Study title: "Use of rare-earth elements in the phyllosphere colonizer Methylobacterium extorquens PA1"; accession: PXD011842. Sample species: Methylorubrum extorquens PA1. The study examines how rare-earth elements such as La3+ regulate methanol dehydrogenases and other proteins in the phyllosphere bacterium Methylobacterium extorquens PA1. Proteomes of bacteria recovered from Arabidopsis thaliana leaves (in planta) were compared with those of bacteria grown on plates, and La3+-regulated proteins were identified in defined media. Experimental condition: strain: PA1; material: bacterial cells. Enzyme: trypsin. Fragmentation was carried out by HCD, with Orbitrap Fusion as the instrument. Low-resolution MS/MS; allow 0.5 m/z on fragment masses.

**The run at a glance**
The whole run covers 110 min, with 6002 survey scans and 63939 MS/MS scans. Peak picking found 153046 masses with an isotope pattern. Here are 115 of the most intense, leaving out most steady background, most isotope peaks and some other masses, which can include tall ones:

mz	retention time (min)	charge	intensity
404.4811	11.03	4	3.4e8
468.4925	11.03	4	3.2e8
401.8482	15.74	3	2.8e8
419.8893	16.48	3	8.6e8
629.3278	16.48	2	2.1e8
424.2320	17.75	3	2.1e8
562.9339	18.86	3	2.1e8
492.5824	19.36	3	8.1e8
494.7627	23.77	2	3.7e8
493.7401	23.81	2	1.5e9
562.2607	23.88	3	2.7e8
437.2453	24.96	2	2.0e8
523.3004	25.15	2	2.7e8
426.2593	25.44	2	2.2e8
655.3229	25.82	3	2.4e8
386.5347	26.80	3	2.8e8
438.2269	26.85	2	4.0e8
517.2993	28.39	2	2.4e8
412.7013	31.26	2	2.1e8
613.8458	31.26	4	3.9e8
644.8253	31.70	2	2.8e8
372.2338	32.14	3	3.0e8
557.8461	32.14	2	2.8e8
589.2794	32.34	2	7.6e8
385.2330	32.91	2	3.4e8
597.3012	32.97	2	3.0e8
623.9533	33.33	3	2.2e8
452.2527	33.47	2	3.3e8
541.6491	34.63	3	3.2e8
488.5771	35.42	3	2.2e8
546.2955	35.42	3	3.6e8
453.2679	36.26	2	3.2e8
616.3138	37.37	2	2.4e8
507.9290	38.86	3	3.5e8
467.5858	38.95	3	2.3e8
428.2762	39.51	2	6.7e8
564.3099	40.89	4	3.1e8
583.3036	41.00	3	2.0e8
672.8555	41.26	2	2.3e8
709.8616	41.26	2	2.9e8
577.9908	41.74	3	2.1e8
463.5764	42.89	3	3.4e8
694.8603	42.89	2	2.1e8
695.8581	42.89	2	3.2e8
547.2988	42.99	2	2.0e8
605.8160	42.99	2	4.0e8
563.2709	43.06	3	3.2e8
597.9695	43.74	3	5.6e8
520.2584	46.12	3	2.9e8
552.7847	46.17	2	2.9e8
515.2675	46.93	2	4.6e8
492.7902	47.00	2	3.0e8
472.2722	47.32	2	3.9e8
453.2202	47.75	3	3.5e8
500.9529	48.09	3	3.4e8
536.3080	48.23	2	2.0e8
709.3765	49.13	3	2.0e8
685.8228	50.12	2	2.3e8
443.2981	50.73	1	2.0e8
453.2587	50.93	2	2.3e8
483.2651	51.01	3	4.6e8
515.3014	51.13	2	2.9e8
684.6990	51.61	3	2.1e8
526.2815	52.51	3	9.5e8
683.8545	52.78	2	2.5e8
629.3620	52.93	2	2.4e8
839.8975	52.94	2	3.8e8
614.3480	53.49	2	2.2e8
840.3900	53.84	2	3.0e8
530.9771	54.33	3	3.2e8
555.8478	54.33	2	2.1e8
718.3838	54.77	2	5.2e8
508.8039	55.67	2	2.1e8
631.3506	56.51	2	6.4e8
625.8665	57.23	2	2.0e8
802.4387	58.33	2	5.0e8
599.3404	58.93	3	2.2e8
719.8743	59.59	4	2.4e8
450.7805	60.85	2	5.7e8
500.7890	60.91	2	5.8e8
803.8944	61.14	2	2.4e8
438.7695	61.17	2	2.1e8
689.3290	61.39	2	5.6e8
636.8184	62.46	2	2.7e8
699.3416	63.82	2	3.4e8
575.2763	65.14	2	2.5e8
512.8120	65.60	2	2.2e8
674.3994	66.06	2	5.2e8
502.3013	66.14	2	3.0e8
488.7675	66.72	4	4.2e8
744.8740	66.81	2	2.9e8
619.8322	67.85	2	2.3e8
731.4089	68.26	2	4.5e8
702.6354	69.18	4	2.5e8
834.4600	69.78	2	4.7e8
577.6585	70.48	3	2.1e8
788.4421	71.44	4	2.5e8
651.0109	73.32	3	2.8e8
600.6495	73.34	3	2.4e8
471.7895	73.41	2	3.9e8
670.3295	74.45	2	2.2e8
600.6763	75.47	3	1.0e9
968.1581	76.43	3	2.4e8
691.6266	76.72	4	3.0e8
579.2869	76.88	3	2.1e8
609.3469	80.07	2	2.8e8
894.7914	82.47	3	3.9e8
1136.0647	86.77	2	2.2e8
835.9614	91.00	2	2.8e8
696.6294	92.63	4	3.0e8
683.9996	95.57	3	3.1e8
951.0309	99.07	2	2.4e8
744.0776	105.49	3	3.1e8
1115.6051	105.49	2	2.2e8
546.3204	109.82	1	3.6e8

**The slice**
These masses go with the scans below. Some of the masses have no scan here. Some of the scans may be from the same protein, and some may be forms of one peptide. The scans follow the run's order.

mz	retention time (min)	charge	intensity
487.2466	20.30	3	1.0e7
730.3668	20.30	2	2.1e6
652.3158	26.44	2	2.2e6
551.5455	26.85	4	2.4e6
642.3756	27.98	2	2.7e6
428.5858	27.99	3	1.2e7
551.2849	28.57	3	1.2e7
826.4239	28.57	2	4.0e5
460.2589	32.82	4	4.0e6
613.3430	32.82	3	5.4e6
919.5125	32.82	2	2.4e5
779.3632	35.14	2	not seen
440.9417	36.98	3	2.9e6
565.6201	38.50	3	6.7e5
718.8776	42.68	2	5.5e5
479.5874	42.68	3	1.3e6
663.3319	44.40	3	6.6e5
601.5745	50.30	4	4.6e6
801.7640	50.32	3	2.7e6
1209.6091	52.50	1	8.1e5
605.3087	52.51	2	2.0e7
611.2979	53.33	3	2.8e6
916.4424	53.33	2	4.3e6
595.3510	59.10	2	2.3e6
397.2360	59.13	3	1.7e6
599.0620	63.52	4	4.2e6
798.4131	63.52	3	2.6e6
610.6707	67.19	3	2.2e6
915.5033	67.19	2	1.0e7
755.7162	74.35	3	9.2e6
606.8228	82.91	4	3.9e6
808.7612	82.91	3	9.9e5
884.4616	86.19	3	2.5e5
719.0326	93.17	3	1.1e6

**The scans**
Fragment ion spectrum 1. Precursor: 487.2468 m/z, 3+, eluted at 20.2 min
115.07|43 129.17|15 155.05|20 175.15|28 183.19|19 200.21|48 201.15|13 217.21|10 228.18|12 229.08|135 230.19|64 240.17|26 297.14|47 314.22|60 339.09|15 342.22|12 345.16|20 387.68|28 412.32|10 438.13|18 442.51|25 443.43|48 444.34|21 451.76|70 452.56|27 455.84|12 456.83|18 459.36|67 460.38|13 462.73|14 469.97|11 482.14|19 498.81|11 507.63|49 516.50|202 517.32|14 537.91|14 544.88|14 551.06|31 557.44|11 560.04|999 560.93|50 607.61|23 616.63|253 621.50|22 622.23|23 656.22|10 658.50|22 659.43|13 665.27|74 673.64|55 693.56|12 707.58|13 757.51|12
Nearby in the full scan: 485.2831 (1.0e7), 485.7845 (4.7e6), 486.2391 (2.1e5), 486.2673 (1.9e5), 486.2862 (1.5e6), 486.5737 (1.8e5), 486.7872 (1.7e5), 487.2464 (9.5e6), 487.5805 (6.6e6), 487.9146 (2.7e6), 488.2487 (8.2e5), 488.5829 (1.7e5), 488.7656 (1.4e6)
Assigned peaks:
- y1+ +R, 175.15
- y3+ +QR, 459.36
- y6++ +VTD, 387.68
- y7++ +Q, 451.76
- y8++ +E, 516.50
- y9++ +S, 560.04
- y10++ +I, 616.63
- y11++ +N, 673.64
- b2+ +GG, 115.07
- b3+ +N, 229.08
- y3+ 13C, 460.38
Interpretation: GGNISEQVTDQRR
Confidence: very strong, 99%
Protein: RND efflux transporter, MFP subunit (TK0001_0802, A0A1P8QN76, Methylorubrum extorquens)

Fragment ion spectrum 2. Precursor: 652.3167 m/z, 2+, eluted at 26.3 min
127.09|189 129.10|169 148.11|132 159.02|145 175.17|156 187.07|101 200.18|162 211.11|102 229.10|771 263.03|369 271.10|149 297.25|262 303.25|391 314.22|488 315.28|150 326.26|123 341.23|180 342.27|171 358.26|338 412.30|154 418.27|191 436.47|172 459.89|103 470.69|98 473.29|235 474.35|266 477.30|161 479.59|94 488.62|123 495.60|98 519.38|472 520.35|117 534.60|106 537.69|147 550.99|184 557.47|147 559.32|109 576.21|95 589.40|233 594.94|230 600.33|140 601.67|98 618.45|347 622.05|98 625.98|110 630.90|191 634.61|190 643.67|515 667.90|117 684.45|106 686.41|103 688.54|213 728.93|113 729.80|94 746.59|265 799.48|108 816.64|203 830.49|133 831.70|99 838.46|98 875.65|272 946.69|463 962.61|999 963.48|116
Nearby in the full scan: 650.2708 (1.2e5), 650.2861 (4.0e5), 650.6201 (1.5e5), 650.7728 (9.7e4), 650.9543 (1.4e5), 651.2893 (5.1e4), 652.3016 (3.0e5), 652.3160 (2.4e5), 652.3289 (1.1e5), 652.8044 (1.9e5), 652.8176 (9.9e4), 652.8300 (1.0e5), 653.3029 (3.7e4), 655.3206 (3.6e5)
Against scan 1, the neutral mass is about 156.10 Da lighter. The peaks in common include scan 1's b3+ and y1+. Moved by the same mass: that scan's y3+ to 303.25 (y2+ here).
Assigned peaks:
- y1+ +R, 175.17
- y2+ +Q, 303.25
- y3+ +D, 418.27
- y4+ +T, 519.38
- y5+ +V, 618.45
- y6+ +Q, 746.59
- y7+ +E, 875.65
- y8+ +S, 962.61
- b3+ +GGN, 229.10
- b4+ +I, 342.27
- b7+ +SEQ, 686.41
- b3-H2O+, 211.11
- b5-NH3+, 412.30
- prec-H2O++, 643.67
- y4+ 13C, 520.35
- y8+ 13C, 963.48
Interpretation: GGNISEQVTDQR
Confidence: very strong, 99%
Protein: RND efflux transporter, MFP subunit (TK0001_0802, A0A1P8QN76, Methylorubrum extorquens)

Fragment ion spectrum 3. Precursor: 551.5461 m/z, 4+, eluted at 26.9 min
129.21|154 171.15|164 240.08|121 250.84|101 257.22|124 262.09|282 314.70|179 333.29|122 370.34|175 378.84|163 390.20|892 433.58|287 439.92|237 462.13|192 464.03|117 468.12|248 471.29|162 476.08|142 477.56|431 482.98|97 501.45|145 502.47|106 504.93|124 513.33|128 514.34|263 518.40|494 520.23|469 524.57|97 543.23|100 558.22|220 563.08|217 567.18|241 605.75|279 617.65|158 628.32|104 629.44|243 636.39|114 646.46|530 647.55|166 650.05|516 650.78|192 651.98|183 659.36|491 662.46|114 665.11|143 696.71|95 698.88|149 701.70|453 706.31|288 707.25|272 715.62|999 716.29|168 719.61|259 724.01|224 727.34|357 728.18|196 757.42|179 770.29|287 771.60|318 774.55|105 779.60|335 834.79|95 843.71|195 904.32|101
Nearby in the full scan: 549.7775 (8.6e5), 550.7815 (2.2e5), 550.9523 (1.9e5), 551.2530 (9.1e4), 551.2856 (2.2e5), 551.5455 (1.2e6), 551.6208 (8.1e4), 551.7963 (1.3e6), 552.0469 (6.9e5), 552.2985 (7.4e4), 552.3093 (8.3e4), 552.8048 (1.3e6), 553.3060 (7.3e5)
Assigned peaks: -
Interpretation: unidentified

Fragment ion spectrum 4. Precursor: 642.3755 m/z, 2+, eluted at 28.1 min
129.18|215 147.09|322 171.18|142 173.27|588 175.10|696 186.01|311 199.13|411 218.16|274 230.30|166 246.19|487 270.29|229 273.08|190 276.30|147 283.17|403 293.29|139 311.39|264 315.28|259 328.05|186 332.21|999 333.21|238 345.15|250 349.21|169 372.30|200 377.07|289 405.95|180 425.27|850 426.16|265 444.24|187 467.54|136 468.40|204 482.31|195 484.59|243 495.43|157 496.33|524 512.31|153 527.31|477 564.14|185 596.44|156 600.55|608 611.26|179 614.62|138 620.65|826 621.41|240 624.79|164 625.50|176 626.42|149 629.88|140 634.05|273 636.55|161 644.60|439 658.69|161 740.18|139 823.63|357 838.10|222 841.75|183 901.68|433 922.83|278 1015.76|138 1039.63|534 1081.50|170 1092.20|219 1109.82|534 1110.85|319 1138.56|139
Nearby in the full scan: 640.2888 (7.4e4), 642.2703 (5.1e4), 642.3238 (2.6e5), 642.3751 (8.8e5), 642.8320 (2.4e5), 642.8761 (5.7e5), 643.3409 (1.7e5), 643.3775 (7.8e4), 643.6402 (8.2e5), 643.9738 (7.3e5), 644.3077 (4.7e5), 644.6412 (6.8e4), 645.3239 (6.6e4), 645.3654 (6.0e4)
Assigned peaks:
- y1+ +R, 175.10
- y4+ +PVL, 484.59
- b2+ +TA, 173.27
- b4+ +AT, 345.15
- b5+ +V, 444.24
- b7+ +AE, 644.60
- b11+, 1109.82
- y2-H2O+, 270.29
- y4-NH3+, 467.54
- b11+ 13C, 1110.85
Interpretation: TAATVAERPVLR
Confidence: very strong, 98%
Protein: a variant or close relative of Uroporphyrinogen decarboxylase (hemE, A0AAX3WLZ1, Methylorubrum extorquens)

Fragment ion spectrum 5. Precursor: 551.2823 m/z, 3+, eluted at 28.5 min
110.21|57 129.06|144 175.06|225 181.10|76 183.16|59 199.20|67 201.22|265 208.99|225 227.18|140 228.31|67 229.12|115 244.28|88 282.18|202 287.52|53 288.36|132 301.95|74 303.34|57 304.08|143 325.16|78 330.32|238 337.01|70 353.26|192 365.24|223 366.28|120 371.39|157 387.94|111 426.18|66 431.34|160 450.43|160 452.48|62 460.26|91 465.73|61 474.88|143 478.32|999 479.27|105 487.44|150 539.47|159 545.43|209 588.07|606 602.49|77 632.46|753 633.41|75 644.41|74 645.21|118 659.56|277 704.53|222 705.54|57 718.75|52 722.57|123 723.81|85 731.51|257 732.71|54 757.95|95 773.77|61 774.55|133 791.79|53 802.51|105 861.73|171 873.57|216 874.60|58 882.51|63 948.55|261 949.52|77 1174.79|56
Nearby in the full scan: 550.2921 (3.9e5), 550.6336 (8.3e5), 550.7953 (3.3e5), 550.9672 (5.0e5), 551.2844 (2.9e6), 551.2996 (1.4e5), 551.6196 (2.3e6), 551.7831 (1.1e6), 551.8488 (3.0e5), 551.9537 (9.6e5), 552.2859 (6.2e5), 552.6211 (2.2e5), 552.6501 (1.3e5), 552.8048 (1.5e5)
Assigned peaks:
- y1+ +R, 175.06
- y2+ +K, 303.34
- y4+ +AL, 487.44
- y4++, 244.28
- y5+ +D, 602.49
- y5++, 301.95
- y6+ +G, 659.56
- y6++, 330.32
- y7+ +D, 774.55
- y8+ +S, 861.73
- y8++, 431.34
- y9+ +S, 948.55
- y9++, 474.88
- y10++ +E, 539.47
- y11+ +P, 1174.79
- y11++, 588.07
- y12++ +L, 644.41
- y14++ +GV, 722.57
- y15++ +A, 757.95
- b4+, 365.24
- b4++, 183.16
- b5+ +L, 478.32
- b6++ +P, 288.36
- b7+ +E, 704.53
- b5-H2O+, 460.26
- a2+, 181.10
- a5+, 450.43
- b2+ or y3++, 208.99
- prec-H2O+++, 545.43
- b5+ 13C, 479.27
- b7+ 13C, 705.54
- y9+ 13C, 949.52
Interpretation: HAGVLPESSDGDALKR
Confidence: strong, 90%
Protein: Uroporphyrinogen decarboxylase (hemE, A0AAX3WLZ1, Methylorubrum extorquens)

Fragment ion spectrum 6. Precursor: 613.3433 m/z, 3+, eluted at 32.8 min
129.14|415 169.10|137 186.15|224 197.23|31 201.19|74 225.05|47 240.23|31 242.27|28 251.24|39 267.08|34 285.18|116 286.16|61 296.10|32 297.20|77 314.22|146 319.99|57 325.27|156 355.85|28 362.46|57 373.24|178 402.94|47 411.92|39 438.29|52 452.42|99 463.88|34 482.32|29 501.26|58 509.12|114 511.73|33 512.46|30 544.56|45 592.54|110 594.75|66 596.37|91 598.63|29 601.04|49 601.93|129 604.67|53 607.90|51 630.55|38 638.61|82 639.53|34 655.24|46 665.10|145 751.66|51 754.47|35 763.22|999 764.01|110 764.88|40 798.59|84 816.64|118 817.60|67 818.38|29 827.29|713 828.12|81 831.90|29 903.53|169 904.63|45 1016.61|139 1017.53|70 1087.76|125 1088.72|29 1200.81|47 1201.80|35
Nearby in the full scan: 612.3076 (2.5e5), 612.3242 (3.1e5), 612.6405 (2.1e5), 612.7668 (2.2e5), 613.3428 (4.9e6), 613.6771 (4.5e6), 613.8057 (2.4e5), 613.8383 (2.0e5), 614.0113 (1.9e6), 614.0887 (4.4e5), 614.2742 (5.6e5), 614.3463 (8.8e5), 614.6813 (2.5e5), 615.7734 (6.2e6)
Assigned peaks:
- y3+ +PTR, 373.24
- y4+ +K, 501.26
- y4++, 251.24
- y5+ +E, 630.55
- y7+ +GE, 816.64
- y8+ +S, 903.53
- y8++, 452.42
- y9+ +L, 1016.61
- y10+ +A, 1087.76
- y10++, 544.56
- y11+ +I, 1200.81
- y11++, 601.04
- y12++ +Q, 665.10
- y14++ +PV, 763.22
- y15++ +A, 798.59
- y16++ +G, 827.29
- b2+ +GK, 186.15
- b4+ +GA, 314.22
- b8+, 751.66
- b9++ +A, 411.92
- b2-NH3+, 169.10
- b4-NH3+, 297.20
- y9++ or y14+++, 509.12
- y7+ 13C, 817.60
- y8+ 13C, 904.63
- y9+ 13C, 1017.53
- y10+ 13C, 1088.72
- y11+ 13C, 1201.80
Interpretation: GKGAPVQIALSGEEKPTR
Confidence: very strong, 99%
Protein: RND efflux transporter, MFP subunit (TK0001_0802, A0A1P8QN76, Methylorubrum extorquens)

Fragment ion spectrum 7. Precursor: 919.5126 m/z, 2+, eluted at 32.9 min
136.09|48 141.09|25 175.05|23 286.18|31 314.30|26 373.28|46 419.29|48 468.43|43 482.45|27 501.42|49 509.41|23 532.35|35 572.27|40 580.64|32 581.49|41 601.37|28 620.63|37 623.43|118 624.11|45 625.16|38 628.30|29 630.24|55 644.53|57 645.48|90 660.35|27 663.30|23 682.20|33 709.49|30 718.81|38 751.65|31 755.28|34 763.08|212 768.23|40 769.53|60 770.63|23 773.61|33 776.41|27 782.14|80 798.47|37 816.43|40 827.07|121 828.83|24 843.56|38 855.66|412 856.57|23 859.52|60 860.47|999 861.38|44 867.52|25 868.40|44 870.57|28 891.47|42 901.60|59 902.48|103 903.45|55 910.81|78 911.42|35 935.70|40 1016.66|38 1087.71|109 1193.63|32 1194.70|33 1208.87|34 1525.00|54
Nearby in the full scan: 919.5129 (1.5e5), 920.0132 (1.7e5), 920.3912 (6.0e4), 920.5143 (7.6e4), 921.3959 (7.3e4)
Same neutral mass as scan 6, in a different charge state and at about the same time. The peaks in common include scan 6's y3+, y4+, y5+, y7+, y9+, y10+, y14++ and y16++.
Assigned peaks:
- y1+ +R, 175.05
- y3+ +PT, 373.28
- y4+ +K, 501.42
- y5+ +E, 630.24
- y7+ +GE, 816.43
- y9+ +LS, 1016.66
- y10+ +A, 1087.71
- y14+, 1525.00
- y14++, 763.08
- y16++ +GA, 827.07
- b4+, 314.30
- b8+, 751.65
- b10+ +AL, 935.70
- b13+ +SGE, 1208.87
- b16++ +EKP, 782.14
- a4+, 286.18
- a6+, 482.45
Interpretation: GKGAPVQIALSGEEKPTR
Confidence: very strong, 99%
Protein: RND efflux transporter, MFP subunit (TK0001_0802, A0A1P8QN76, Methylorubrum extorquens)

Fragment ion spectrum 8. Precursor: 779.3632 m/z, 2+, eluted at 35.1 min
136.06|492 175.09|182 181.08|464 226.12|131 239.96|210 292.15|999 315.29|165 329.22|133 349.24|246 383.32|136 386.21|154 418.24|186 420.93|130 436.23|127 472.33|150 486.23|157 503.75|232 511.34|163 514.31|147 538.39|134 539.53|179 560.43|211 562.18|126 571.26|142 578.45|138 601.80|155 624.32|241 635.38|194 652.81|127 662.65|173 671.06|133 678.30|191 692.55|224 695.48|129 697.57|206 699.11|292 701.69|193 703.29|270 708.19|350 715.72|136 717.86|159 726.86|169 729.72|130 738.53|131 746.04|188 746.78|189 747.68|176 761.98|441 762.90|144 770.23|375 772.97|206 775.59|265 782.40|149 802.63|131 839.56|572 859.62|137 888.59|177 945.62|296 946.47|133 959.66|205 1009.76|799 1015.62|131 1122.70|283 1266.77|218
Assigned peaks:
- y1+ +R, 175.09
- y4+ +QM(ox)Q, 578.45
- y5+ +G, 635.38
- y6+ +M(ox), 782.40
- y7+ +G, 839.56
- y9+ +GI, 1009.76
- y10+ +L, 1122.70
- y10++, 562.18
- y12+ +GS, 1266.77
- b2+ +YQ, 292.15
- b3+ +G, 349.24
- b4+ +S, 436.23
- y4-H2O+, 560.43
- b4-H2O+, 418.24
- prec-H2O++, 770.23
Interpretation: YQGSLGIGM(ox)GQM(ox)QR
Confidence: very strong, 99%
Protein: RND efflux transporter, MFP subunit (TK0001_0802, A0A1P8QN76, Methylorubrum extorquens)

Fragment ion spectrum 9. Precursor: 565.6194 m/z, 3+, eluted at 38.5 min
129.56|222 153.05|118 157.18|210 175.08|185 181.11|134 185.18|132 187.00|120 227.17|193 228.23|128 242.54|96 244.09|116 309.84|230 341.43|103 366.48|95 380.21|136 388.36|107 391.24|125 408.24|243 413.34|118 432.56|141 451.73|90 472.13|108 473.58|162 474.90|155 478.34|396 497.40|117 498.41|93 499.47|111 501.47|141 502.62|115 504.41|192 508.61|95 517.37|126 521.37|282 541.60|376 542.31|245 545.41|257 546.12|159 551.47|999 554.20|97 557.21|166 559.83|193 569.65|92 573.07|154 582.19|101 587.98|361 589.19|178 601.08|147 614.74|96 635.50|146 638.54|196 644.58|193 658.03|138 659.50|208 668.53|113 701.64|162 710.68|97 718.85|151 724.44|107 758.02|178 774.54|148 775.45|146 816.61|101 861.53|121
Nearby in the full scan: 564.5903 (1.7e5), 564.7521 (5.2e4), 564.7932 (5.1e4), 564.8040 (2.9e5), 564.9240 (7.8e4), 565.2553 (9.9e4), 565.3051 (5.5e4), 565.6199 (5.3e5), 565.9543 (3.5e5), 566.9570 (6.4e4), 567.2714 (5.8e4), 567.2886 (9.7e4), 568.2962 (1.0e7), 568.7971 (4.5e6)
Compared with scan 5, this peptide measures about 43.01 Da heavier. Recurring here: scan 5's y1+, y6+, y7+, y8+, y9++, y11++, y12++ and y15++. Shifted by that mass, divided by the ion's charge: scan 5's b4+ to 408.24, b5+ to 521.37, b6++ to 309.84.
Assigned peaks:
- y1+ +R, 175.08
- y6+, 659.50
- y7+ +D, 774.54
- y8+ +S, 861.53
- y9++ +S, 474.90
- y11++ +PE, 587.98
- y12++ +L, 644.58
- y15++ +AGV, 758.02
- b1+ +(carb)-H, 181.11
- b4+ +AGV, 408.24
- b5+ +L, 521.37
- b6++ +P, 309.84
- y1-H2O+, 157.18
- a1+, 153.05
- prec-H2O+++, 559.83
Interpretation: (carb)-HAGVLPESSDGDALKR
Confidence: strong, 90%
Protein: Uroporphyrinogen decarboxylase (hemE, A0AAX3WLZ1, Methylorubrum extorquens)

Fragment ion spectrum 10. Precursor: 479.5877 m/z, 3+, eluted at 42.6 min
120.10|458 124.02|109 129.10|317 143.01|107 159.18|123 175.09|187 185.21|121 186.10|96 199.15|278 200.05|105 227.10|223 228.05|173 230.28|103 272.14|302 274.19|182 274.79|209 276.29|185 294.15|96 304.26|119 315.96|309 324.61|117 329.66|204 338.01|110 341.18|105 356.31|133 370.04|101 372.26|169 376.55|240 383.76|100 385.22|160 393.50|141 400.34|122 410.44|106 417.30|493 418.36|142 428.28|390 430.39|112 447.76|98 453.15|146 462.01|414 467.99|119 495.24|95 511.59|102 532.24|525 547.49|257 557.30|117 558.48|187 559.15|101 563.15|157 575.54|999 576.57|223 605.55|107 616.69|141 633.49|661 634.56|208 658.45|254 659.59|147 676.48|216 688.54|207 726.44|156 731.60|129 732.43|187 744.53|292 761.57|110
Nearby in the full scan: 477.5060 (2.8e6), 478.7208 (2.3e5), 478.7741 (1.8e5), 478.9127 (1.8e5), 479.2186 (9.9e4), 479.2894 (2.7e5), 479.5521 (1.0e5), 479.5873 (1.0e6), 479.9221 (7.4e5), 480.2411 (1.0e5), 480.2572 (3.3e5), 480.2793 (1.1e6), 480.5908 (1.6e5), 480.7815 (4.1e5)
Assigned peaks:
- y1+ +R, 175.09
- y2+ +E, 304.26
- y3+ +L, 417.30
- y4+ +D, 532.24
- y5+ +T, 633.49
- y6+ +Q, 761.57
- y10++, 605.55
- b3+ +ARL, 341.18
- b4+ +S, 428.28
- b5+ +F, 575.54
- b6+ +T, 676.48
- F immonium, 120.10
- y3+ 13C, 418.36
- b5+ 13C, 576.57
- y5+ 13C, 634.56
Interpretation: ARLSFTQTDLER
Confidence: very strong, 99%
Protein: RND efflux transporter, MFP subunit (TK0001_0802, A0A1P8QN76, Methylorubrum extorquens)

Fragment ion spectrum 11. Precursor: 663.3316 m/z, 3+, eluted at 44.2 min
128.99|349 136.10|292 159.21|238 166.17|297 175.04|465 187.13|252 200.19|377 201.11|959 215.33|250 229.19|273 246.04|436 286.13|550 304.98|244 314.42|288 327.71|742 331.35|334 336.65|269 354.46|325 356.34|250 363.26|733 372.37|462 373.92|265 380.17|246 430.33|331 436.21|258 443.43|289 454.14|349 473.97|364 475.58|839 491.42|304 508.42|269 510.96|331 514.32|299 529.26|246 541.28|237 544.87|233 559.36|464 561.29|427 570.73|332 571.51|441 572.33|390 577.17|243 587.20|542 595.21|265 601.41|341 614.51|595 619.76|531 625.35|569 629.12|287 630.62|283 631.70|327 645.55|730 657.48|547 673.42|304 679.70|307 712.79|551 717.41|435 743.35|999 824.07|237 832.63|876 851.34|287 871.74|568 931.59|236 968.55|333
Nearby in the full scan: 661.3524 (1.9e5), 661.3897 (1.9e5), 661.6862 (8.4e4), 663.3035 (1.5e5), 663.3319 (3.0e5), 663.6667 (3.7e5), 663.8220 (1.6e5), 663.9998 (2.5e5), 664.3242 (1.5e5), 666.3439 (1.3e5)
Assigned peaks:
- y1+ +R, 175.04
- y4+ +AAL, 430.33
- y5+ +E, 559.36
- y6+ +A, 630.62
- y7+ +S, 717.41
- y8+ +D, 832.63
- y9+ +V, 931.59
- b3+ +RQA, 356.34
- b4+ +S, 443.43
- b5+ +Q, 571.51
- b6++ +T, 336.65
- b7+ +A, 743.35
- b7++, 372.37
- b8++ +Q, 436.21
- b10++ +AD, 529.26
- b17++, 851.34
- y5-H2O+, 541.28
- prec-H2O+++, 657.48
Interpretation: RQASQTAQADVDSAEAALR
Confidence: very strong, 99%
Protein: RND efflux transporter, MFP subunit (TK0001_0802, A0A1P8QN76, Methylorubrum extorquens)

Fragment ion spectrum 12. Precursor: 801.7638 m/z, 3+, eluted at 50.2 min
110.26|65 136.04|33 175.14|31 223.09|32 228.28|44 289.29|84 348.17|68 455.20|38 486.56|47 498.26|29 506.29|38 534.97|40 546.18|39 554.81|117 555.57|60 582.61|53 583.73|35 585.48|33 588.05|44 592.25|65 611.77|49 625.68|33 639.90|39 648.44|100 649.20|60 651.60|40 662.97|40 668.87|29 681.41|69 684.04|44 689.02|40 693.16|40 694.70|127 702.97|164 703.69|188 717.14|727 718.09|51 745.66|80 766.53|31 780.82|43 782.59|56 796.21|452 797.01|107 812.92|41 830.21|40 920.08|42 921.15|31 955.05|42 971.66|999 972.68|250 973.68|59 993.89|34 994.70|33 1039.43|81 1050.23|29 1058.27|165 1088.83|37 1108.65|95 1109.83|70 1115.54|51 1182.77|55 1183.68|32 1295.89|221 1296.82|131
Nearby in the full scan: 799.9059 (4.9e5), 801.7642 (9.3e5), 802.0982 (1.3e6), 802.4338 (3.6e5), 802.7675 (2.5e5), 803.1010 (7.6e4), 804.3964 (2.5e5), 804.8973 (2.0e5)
Assigned peaks:
- y1+ +R, 175.14
- y3+ +GG, 289.29
- y7+, 745.66
- y9+ +PE, 971.66
- y9++, 486.56
- y10+ +H, 1108.65
- y10++, 554.81
- y18++, 955.05
- y20++ +PA, 1039.43
- y21++ +V, 1088.83
- b2+ +AR, 228.28
- b8+, 782.59
- b11++ +TQG, 534.97
- b12+ +N, 1182.77
- b13+ +L, 1295.89
- b13++, 648.44
- b14++ +H, 717.14
- b16++ +PE, 830.21
- b19++ +TLI, 993.89
- b20++ +E, 1058.27
- prec-H2O+++, 796.21
- H immonium, 110.26
- y9+ 13C, 972.68
- y10+ 13C, 1109.83
- b12+ 13C, 1183.68
- b13+ 13C, 1296.82
Interpretation: ARVPASTVTQGNLHPETLIEGGR
Confidence: very strong, 99%
Protein: Uroporphyrinogen decarboxylase (hemE, A0AAX3WLZ1, Methylorubrum extorquens)

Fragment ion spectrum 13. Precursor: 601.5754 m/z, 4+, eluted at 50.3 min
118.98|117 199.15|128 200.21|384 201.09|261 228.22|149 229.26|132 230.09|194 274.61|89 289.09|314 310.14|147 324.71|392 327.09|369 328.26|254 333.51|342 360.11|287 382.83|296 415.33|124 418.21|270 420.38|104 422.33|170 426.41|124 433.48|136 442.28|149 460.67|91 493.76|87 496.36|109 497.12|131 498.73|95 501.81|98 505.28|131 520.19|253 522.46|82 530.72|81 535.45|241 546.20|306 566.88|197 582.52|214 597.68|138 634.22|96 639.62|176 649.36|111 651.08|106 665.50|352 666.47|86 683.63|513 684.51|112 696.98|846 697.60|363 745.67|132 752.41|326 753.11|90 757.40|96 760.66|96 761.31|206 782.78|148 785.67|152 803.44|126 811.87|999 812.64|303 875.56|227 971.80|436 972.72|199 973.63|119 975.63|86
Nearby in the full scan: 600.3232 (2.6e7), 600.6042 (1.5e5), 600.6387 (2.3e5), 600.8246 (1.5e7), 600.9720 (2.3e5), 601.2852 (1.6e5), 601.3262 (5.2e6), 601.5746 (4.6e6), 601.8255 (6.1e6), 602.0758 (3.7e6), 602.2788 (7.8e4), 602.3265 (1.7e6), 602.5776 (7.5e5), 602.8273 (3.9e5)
Same neutral mass as scan 12, in a different charge state and at about the same time. Shared peaks include that scan's b2+, y3+, y7+ and y9+.
Assigned peaks:
- y3+ +GGR, 289.09
- y4+ +E, 418.21
- y7+ +TLI, 745.67
- y9+ +PE, 971.80
- y13++, 696.98
- y14++ +Q, 761.31
- y15++ +T, 811.87
- b2+ +AR, 228.22
- b3+ +V, 327.09
- b6+ +PAS, 582.52
- b7+ +T, 683.63
- b7-H2O+, 665.50
- b13-H2O++, 639.62
- a2+, 200.21
- b7-H2O+ 13C, 666.47
- b7+ 13C, 684.51
- y9+ 13C, 972.72
Interpretation: ARVPASTVTQGNLHPETLIEGGR
Confidence: very strong, 99%
Protein: Uroporphyrinogen decarboxylase (hemE, A0AAX3WLZ1, Methylorubrum extorquens)

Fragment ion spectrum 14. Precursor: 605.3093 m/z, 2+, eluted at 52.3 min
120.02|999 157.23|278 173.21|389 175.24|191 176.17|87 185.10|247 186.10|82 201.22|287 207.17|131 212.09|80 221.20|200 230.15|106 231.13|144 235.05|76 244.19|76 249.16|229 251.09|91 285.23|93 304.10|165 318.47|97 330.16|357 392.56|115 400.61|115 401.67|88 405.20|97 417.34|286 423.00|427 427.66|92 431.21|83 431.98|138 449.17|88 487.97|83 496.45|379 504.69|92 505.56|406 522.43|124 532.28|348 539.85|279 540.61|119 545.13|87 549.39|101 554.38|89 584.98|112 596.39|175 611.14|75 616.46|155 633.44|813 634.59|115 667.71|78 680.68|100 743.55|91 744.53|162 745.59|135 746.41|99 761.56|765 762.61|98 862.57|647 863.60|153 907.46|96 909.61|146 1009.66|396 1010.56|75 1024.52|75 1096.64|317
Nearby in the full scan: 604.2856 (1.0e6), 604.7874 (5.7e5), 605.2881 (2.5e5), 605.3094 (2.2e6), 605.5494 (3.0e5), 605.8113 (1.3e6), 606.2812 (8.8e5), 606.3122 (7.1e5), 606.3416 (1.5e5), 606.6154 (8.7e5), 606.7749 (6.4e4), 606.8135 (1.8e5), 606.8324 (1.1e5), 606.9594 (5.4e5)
Relative to scan 10, the neutral mass is about 227.14 Da lighter. Shared peaks include that scan's y1+, y3+, y4+, y5+ and y6+. Shifted by that mass: scan 10's b4+ to 201.22 (b2+ here).
Assigned peaks:
- y1+ +R, 175.24
- y3+ +LE, 417.34
- y4+ +D, 532.28
- y5+ +T, 633.44
- y6+ +Q, 761.56
- y7+ +T, 862.57
- y7++, 431.98
- y8+ +F, 1009.66
- y8++, 505.56
- y9+ +S, 1096.64
- b2+ +LS, 201.22
- y1-H2O+, 157.23
- y7-H2O++, 423.00
- y8-H2O++, 496.45
- a2+, 173.21
- prec-H2O++, 596.39
- F immonium, 120.02
- y5+ 13C, 634.59
- y6+ 13C, 762.61
- y7+ 13C, 863.60
- y8+ 13C, 1010.56
Interpretation: LSFTQTDLER
Confidence: very strong, 99%
Protein: RND efflux transporter, MFP subunit (TK0001_0802, A0A1P8QN76, Methylorubrum extorquens)

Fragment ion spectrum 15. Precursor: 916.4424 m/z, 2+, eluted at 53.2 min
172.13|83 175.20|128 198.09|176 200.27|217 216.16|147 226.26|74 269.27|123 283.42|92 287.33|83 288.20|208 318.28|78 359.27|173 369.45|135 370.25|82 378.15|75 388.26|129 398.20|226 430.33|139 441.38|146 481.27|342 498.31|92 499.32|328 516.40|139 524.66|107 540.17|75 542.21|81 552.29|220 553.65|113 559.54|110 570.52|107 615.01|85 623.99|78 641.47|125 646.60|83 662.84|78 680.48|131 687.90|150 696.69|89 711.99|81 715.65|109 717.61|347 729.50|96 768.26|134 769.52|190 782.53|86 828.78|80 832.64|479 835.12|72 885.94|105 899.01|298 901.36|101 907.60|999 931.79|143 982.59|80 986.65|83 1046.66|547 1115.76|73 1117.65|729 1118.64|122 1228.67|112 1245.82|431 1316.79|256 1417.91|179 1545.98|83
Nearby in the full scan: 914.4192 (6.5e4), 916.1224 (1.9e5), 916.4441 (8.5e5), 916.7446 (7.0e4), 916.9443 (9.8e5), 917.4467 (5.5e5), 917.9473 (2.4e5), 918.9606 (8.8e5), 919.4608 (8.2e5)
Compared with scan 11, this peptide measures about 156.10 Da lighter. Recurring here: that scan's y1+, y4+, y7+, y8+ and y9+. Shifted by that mass: scan 11's b3+ to 200.27 (b2+ here), b4+ to 287.33 (b3+ here).
Assigned peaks:
- y1+ +R, 175.20
- y2+ +L, 288.20
- y3+ +A, 359.27
- y4+ +A, 430.33
- y7+ +SAE, 717.61
- y8+ +D, 832.64
- y9+ +V, 931.79
- y10+ +D, 1046.66
- y11+ +A, 1117.65
- y12+ +Q, 1245.82
- y13+ +A, 1316.79
- y14+ +T, 1417.91
- y15+ +Q, 1545.98
- b2+ +QA, 200.27
- b3+ +S, 287.33
- b5+ +QT, 516.40
- b7+ +AQ, 715.65
- b9+ +AD, 901.36
- b11+ +VD, 1115.76
- y12-NH3+, 1228.67
- b3-H2O+, 269.27
- b4-NH3+, 398.20
- b5-H2O+, 498.31
- b5-NH3+, 499.32
- b6-NH3+, 570.52
- b8-NH3+, 769.52
- b10-H2O+, 982.59
- a2+, 172.13
- prec-H2O++, 907.60
- y11+ 13C, 1118.64
Interpretation: QASQTAQADVDSAEAALR
Confidence: very strong, 99%
Protein: RND efflux transporter, MFP subunit (TK0001_0802, A0A1P8QN76, Methylorubrum extorquens)

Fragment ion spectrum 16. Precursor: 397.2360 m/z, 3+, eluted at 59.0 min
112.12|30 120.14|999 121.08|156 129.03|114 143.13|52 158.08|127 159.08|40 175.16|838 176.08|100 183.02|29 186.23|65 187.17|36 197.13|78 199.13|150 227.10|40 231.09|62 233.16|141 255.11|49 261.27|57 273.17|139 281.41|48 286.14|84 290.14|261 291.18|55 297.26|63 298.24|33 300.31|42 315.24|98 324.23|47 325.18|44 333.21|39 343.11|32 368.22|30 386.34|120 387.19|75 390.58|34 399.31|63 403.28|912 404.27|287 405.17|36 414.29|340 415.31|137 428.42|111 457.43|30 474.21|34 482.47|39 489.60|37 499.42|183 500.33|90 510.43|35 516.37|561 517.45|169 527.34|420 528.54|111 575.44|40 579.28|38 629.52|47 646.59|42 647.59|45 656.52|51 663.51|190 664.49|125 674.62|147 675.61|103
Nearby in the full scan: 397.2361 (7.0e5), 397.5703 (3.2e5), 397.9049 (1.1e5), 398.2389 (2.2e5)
Assigned peaks:
- y1+ +R, 175.16
- y2+ +D, 290.14
- y3+ +I, 403.28
- y4+ +I, 516.37
- y5+ +F, 663.51
- b2+ +KG, 186.23
- b3+ +E, 315.24
- b4+ +V, 414.29
- b5+ +L, 527.34
- y2-NH3+, 273.17
- b9-H2O++ or y4-NH3+, 499.42
- F immonium, 120.14
- y3+ 13C, 404.27
- y4+ 13C, 517.45
- b5+ 13C, 528.54
Interpretation: KGEVLFIIDR
Confidence: very strong, 99%
Protein: RND efflux transporter, MFP subunit (TK0001_0802, A0A1P8QN76, Methylorubrum extorquens)

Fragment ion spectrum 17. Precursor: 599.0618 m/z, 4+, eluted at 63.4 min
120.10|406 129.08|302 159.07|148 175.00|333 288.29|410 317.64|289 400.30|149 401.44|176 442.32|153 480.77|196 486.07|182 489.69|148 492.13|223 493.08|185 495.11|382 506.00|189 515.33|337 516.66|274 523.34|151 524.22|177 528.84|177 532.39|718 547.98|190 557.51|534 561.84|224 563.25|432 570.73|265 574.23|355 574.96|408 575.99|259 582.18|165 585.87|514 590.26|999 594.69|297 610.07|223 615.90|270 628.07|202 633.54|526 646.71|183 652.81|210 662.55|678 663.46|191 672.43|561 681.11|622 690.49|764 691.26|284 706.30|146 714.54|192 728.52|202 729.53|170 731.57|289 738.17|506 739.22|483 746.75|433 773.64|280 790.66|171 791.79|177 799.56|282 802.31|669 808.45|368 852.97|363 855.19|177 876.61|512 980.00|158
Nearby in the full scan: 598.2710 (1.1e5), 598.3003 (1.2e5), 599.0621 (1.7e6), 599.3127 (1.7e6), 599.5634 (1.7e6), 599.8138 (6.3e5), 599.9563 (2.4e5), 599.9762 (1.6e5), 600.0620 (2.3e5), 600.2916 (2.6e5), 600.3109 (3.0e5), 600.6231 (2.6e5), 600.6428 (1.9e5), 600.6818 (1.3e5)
Assigned peaks:
- y1+ +R, 175.00
- y2+ +L, 288.29
- y3+ +L, 401.44
- y4+ +M, 532.39
- y5+ +T, 633.54
- y6+ +G, 690.49
- y10++, 574.96
- b4+, 400.30
- b5+ +D, 515.33
- b6+ +F, 662.55
- b8+ +VD, 876.61
- b10++ +NR, 574.23
- b12++ +VD, 681.11
- b13++ +N, 738.17
- b14++ +Q, 802.31
- prec-H2O++++, 594.69
- F immonium, 120.10
- b6+ 13C, 663.46
Interpretation: KGTLDFVDNRVDNQTGTMLLR
Confidence: very strong, 99%
Protein: RND efflux transporter, MFP subunit (TK0001_0802, A0A1P8QN76, Methylorubrum extorquens)

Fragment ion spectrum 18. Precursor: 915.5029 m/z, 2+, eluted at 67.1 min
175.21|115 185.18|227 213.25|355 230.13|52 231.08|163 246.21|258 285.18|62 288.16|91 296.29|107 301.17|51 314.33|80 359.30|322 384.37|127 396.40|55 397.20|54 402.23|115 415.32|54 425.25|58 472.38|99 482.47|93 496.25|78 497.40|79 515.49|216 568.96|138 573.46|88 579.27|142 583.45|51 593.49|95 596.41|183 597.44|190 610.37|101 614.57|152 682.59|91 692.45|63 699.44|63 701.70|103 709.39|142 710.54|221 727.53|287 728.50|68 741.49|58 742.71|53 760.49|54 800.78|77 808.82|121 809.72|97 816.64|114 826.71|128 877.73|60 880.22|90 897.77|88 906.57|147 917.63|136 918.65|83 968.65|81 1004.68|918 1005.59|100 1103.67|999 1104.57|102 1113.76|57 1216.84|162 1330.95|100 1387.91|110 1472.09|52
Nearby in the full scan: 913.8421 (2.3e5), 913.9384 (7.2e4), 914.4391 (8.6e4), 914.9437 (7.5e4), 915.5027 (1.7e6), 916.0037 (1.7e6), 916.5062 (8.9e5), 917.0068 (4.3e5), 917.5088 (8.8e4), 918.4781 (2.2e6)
Assigned peaks:
- y1+ +R, 175.21
- y2+ +A, 246.21
- y3+ +L, 359.30
- y5+ +TI, 573.46
- y6+ +Q, 701.70
- y7+ +D, 816.64
- y8+ +T, 917.63
- y9+ +S, 1004.68
- y10+ +V, 1103.67
- y11+ +I, 1216.84
- y12+ +N, 1330.95
- y13+ +G, 1387.91
- b2+ +LV, 213.25
- b3+ +T, 314.33
- b6+ +EGN, 614.57
- b7+ +I, 727.53
- b8+ +V, 826.71
- y15-H2O++, 800.78
- b3-H2O+, 296.29
- b4-H2O+, 425.25
- b5-H2O+, 482.47
- b6-H2O+, 596.41
- b6-NH3+, 597.44
- b7-H2O+, 709.39
- b7-NH3+, 710.54
- a2+, 185.18
- a4+, 415.32
- a7+, 699.44
- y4+ or a5+, 472.38
- prec-H2O++, 906.57
- b7+ 13C, 728.50
- y8+ 13C, 918.65
- y9+ 13C, 1005.59
- y10+ 13C, 1104.57
Interpretation: LVTEGNIVSTDQTILAR
Confidence: very strong, 99%
Protein: RND efflux transporter, MFP subunit (TK0001_0802, A0A1P8QN76, Methylorubrum extorquens)

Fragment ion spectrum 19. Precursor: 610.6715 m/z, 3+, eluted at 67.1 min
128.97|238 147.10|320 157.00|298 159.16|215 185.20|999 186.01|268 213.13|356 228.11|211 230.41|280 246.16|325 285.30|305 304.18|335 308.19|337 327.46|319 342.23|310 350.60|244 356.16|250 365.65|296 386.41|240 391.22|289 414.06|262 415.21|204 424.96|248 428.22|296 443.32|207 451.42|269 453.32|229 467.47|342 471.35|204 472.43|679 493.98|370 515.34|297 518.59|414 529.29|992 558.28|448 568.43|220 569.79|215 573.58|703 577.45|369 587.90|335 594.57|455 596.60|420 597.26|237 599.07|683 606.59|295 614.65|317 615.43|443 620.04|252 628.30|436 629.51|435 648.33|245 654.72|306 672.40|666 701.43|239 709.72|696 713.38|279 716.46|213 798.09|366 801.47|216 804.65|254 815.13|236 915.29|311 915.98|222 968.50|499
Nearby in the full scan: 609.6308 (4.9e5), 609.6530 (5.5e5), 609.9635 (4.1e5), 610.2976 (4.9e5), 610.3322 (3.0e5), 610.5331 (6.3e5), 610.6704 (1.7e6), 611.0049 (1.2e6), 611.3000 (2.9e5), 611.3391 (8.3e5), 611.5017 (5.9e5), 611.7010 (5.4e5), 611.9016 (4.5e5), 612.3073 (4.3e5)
Same neutral mass as scan 18, at another charge and at about the same time. Recurring here: scan 18's b2+, y2+, y5+ and y6+.
Assigned peaks:
- y2+ +AR, 246.16
- y4+ +IL, 472.43
- y5+ +T, 573.58
- y6+ +Q, 701.43
- b2+ +LV, 213.13
- b4+ +TE, 443.32
- b8++, 414.06
- y2-H2O+, 228.11
- b6-NH3+, 597.26
- a2+, 185.20
Interpretation: LVTEGNIVSTDQTILAR
Confidence: strong, 90%
Protein: RND efflux transporter, MFP subunit (TK0001_0802, A0A1P8QN76, Methylorubrum extorquens)

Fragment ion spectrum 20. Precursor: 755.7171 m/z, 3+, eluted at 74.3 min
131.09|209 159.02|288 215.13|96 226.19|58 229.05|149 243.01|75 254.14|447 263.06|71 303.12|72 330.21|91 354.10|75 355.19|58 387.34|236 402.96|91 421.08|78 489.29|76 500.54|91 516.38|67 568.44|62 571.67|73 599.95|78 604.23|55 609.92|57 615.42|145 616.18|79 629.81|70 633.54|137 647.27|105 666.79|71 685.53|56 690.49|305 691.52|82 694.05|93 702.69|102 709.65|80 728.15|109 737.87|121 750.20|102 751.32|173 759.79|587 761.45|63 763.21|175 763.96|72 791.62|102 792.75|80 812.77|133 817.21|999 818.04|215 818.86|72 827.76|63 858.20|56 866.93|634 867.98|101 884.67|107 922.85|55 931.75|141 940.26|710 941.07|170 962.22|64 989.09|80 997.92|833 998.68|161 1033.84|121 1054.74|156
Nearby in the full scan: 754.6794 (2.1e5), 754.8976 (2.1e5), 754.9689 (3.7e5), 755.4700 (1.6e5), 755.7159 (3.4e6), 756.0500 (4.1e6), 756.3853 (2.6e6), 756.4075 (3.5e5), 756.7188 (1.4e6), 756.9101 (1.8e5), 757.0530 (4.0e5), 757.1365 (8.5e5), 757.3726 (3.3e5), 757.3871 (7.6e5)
Compared with scan 17, the neutral mass is about 128.09 Da lighter. Shared peaks include scan 17's y6+. Moved by the same mass, divided by the ion's charge: scan 17's b5+ to 387.34 (b4+ here), b14++ to 737.87 (b13++ here).
Assigned peaks:
- y6+, 690.49
- y7+ +T, 791.62
- y9+ +NQ, 1033.84
- y12++ +RVD, 702.69
- y13++ +N, 759.79
- y15++ +VD, 866.93
- y16++ +F, 940.26
- y17++ +D, 997.92
- b2+ +GT, 159.02
- b4+ +LD, 387.34
- b13++, 737.87
- b3-H2O+, 254.14
- b5-H2O+, 516.38
- a2+, 131.09
- y5+ or b6+, 633.54
- y14++ or b15++, 817.21
- prec-H2O+++, 750.20
- y6+ 13C, 691.52
Interpretation: GTLDFVDNRVDNQTGTMLLR
Confidence: very strong, 99%
Protein: RND efflux transporter, MFP subunit (TK0001_0802, A0A1P8QN76, Methylorubrum extorquens)

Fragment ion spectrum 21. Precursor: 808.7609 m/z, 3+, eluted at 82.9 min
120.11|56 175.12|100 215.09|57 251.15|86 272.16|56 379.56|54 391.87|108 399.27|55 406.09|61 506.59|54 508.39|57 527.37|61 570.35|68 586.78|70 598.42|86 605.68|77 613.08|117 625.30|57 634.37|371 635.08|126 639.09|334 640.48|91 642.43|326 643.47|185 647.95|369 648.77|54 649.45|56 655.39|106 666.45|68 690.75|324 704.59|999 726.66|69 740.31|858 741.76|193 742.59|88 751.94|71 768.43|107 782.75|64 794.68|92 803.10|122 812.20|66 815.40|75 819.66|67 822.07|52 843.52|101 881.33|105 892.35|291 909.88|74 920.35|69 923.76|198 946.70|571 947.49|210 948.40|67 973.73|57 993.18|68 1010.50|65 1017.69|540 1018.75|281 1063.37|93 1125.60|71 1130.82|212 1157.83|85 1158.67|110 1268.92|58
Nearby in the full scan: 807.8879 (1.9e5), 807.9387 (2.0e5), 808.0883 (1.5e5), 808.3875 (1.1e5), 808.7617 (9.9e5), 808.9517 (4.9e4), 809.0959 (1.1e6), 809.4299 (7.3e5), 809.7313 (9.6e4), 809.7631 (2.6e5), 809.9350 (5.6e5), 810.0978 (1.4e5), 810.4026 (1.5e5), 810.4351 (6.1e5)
Assigned peaks:
- y8+, 946.70
- y9+ +A, 1017.69
- y10+ +L, 1130.82
- y11++ +H, 634.37
- y15++, 843.52
- y16++ +P, 892.35
- b3+ +LRE, 399.27
- b5+ +AG, 527.37
- b6+ +D, 642.43
- b8++ +PA, 406.09
- b9+ +I, 923.76
- b11+ +FS, 1157.83
- b12++ +H, 647.95
- b13++ +L, 704.59
- b14++ +A, 740.31
- b12-H2O++, 639.09
- prec-H2O+++, 803.10
- F immonium, 120.11
- y9+ 13C, 1018.75
Interpretation: LREAGDPAIFSHLAPVFEAVER
Confidence: very strong, 99%
Protein: Uroporphyrinogen decarboxylase (hemE, A0AAX3WLZ1, Methylorubrum extorquens)

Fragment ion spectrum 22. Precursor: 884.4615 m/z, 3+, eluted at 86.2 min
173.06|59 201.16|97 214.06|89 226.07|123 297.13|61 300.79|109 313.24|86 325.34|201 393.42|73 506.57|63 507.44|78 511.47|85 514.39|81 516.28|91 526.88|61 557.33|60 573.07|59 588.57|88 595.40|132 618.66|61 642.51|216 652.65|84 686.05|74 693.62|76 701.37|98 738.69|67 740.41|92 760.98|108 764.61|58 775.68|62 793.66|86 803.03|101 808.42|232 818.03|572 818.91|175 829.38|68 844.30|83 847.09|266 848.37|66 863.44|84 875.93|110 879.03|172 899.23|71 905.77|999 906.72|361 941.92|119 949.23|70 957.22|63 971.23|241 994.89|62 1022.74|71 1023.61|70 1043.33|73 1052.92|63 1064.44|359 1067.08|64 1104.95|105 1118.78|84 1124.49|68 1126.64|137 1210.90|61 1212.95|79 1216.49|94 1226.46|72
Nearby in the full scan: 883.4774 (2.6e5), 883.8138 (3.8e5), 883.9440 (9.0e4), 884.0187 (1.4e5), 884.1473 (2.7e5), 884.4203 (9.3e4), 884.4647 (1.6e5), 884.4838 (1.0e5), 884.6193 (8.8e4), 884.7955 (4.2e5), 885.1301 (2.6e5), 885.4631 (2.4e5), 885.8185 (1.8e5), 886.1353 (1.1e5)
Assigned peaks:
- y8++, 511.47
- y9+ +P, 1118.78
- y10++ +A, 595.40
- y18++, 905.77
- y19++ +M, 971.23
- y20++ +W, 1064.44
- y24++, 1226.46
- y24+++, 818.03
- b2+ +SL, 201.16
- b12+, 1124.49
- a2+, 173.06
Interpretation: SLPGAVWMPGAGGAPLAPEKEEAFLR
Confidence: strong, 90%
Protein: Uncharacterized protein (TK0001_4202, A0A2N9ATY2, Methylorubrum extorquens)

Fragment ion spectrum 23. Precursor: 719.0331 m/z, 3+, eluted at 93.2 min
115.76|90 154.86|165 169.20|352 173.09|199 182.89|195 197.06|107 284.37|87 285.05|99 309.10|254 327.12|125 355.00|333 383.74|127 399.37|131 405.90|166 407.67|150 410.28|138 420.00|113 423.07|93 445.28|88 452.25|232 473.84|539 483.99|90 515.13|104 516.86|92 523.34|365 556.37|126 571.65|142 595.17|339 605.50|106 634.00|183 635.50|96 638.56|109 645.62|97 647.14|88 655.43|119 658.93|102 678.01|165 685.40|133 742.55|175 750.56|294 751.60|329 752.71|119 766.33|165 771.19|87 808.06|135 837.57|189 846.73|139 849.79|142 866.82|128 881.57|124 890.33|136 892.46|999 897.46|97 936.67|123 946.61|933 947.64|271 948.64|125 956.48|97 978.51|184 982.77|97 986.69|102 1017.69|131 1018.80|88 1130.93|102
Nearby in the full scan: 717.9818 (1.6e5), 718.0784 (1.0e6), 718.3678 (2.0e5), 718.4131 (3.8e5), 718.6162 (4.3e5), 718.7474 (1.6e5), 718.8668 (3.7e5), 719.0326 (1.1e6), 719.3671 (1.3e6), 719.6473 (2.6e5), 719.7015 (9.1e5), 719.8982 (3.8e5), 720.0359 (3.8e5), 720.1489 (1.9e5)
Against scan 21, the neutral mass is about 269.18 Da lighter. The peaks in common include that scan's y8+, y9+, y10+ and y16++. Moved by the same mass, divided by the ion's charge: that scan's b14++ to 605.50 (b12++ here).
Assigned peaks:
- y6+, 750.56
- y8+ +PV, 946.61
- y8++, 473.84
- y9+ +A, 1017.69
- y10+ +L, 1130.93
- y12++ +SH, 678.01
- y13++ +F, 751.60
- y14++ +I, 808.06
- y16++ +PA, 892.46
- y16+++, 595.17
- b12++, 605.50
- b5-H2O+, 452.25
- b6-H2O+, 523.34
- y8+ 13C, 947.64
- y9+ 13C, 1018.80
Interpretation: EAGDPAIFSHLAPVFEAVER
Confidence: very strong, 99%
Protein: Uroporphyrinogen decarboxylase (hemE, A0AAX3WLZ1, Methylorubrum extorquens)

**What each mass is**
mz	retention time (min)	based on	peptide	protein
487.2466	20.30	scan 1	GGNISEQVTDQRR	RND efflux transporter, MFP subunit (A0A1P8QN76)
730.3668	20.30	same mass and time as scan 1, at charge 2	GGNISEQVTDQRR	RND efflux transporter, MFP subunit (A0A1P8QN76)
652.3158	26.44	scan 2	GGNISEQVTDQR	RND efflux transporter, MFP subunit (A0A1P8QN76)
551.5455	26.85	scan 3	unlabelled	-
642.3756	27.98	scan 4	TAATVAERPVLR	a variant or close relative of hemE
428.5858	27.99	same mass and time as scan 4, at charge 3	TAATVAERPVLR	a variant or close relative of hemE
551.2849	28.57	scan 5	HAGVLPESSDGDALKR	hemE
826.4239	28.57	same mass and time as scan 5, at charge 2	HAGVLPESSDGDALKR	hemE
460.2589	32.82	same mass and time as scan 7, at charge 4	GKGAPVQIALSGEEKPTR	RND efflux transporter, MFP subunit (A0A1P8QN76)
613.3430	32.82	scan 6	GKGAPVQIALSGEEKPTR	RND efflux transporter, MFP subunit (A0A1P8QN76)
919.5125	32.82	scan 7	GKGAPVQIALSGEEKPTR	RND efflux transporter, MFP subunit (A0A1P8QN76)
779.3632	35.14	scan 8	YQGSLGIGM(ox)GQM(ox)QR	RND efflux transporter, MFP subunit (A0A1P8QN76)
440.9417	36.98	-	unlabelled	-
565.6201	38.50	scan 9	(carb)-HAGVLPESSDGDALKR	hemE
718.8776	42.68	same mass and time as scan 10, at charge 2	ARLSFTQTDLER	RND efflux transporter, MFP subunit (A0A1P8QN76)
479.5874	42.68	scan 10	ARLSFTQTDLER	RND efflux transporter, MFP subunit (A0A1P8QN76)
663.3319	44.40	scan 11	RQASQTAQADVDSAEAALR	RND efflux transporter, MFP subunit (A0A1P8QN76)
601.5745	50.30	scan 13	ARVPASTVTQGNLHPETLIEGGR	hemE
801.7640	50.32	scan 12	ARVPASTVTQGNLHPETLIEGGR	hemE
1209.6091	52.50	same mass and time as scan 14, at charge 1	LSFTQTDLER	RND efflux transporter, MFP subunit (A0A1P8QN76)
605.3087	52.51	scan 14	LSFTQTDLER	RND efflux transporter, MFP subunit (A0A1P8QN76)
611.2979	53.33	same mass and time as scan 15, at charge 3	QASQTAQADVDSAEAALR	RND efflux transporter, MFP subunit (A0A1P8QN76)
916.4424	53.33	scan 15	QASQTAQADVDSAEAALR	RND efflux transporter, MFP subunit (A0A1P8QN76)
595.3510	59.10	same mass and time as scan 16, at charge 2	KGEVLFIIDR	RND efflux transporter, MFP subunit (A0A1P8QN76)
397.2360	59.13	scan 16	KGEVLFIIDR	RND efflux transporter, MFP subunit (A0A1P8QN76)
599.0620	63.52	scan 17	KGTLDFVDNRVDNQTGTMLLR	RND efflux transporter, MFP subunit (A0A1P8QN76)
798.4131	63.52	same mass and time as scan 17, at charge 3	KGTLDFVDNRVDNQTGTMLLR	RND efflux transporter, MFP subunit (A0A1P8QN76)
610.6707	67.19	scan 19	LVTEGNIVSTDQTILAR	RND efflux transporter, MFP subunit (A0A1P8QN76)
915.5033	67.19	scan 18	LVTEGNIVSTDQTILAR	RND efflux transporter, MFP subunit (A0A1P8QN76)
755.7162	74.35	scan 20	GTLDFVDNRVDNQTGTMLLR	RND efflux transporter, MFP subunit (A0A1P8QN76)
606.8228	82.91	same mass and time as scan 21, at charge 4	LREAGDPAIFSHLAPVFEAVER	hemE
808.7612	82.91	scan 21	LREAGDPAIFSHLAPVFEAVER	hemE
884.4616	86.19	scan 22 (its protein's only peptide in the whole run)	SLPGAVWMPGAGGAPLAPEKEEAFLR	Uncharacterized protein (A0A2N9ATY2) (rests on one peptide)
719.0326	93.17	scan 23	EAGDPAIFSHLAPVFEAVER	hemE

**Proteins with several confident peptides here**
- Scans 1, 2, 6, 7, 8, 10, 11, 14, 15, 16, 17, 18, 19 and 20: 12 peptides of RND efflux transporter, MFP subunit (TK0001_0802, A0A1P8QN76, Methylorubrum extorquens). These scans cover residues 86-95, 114-125, 132-162, 185-201 and 222-274 of its 381 residues.
- Scans 4, 5, 9, 12, 13, 21 and 23: 5 peptides of Uroporphyrinogen decarboxylase (hemE, A0AAX3WLZ1, Methylorubrum extorquens) or of its close relatives.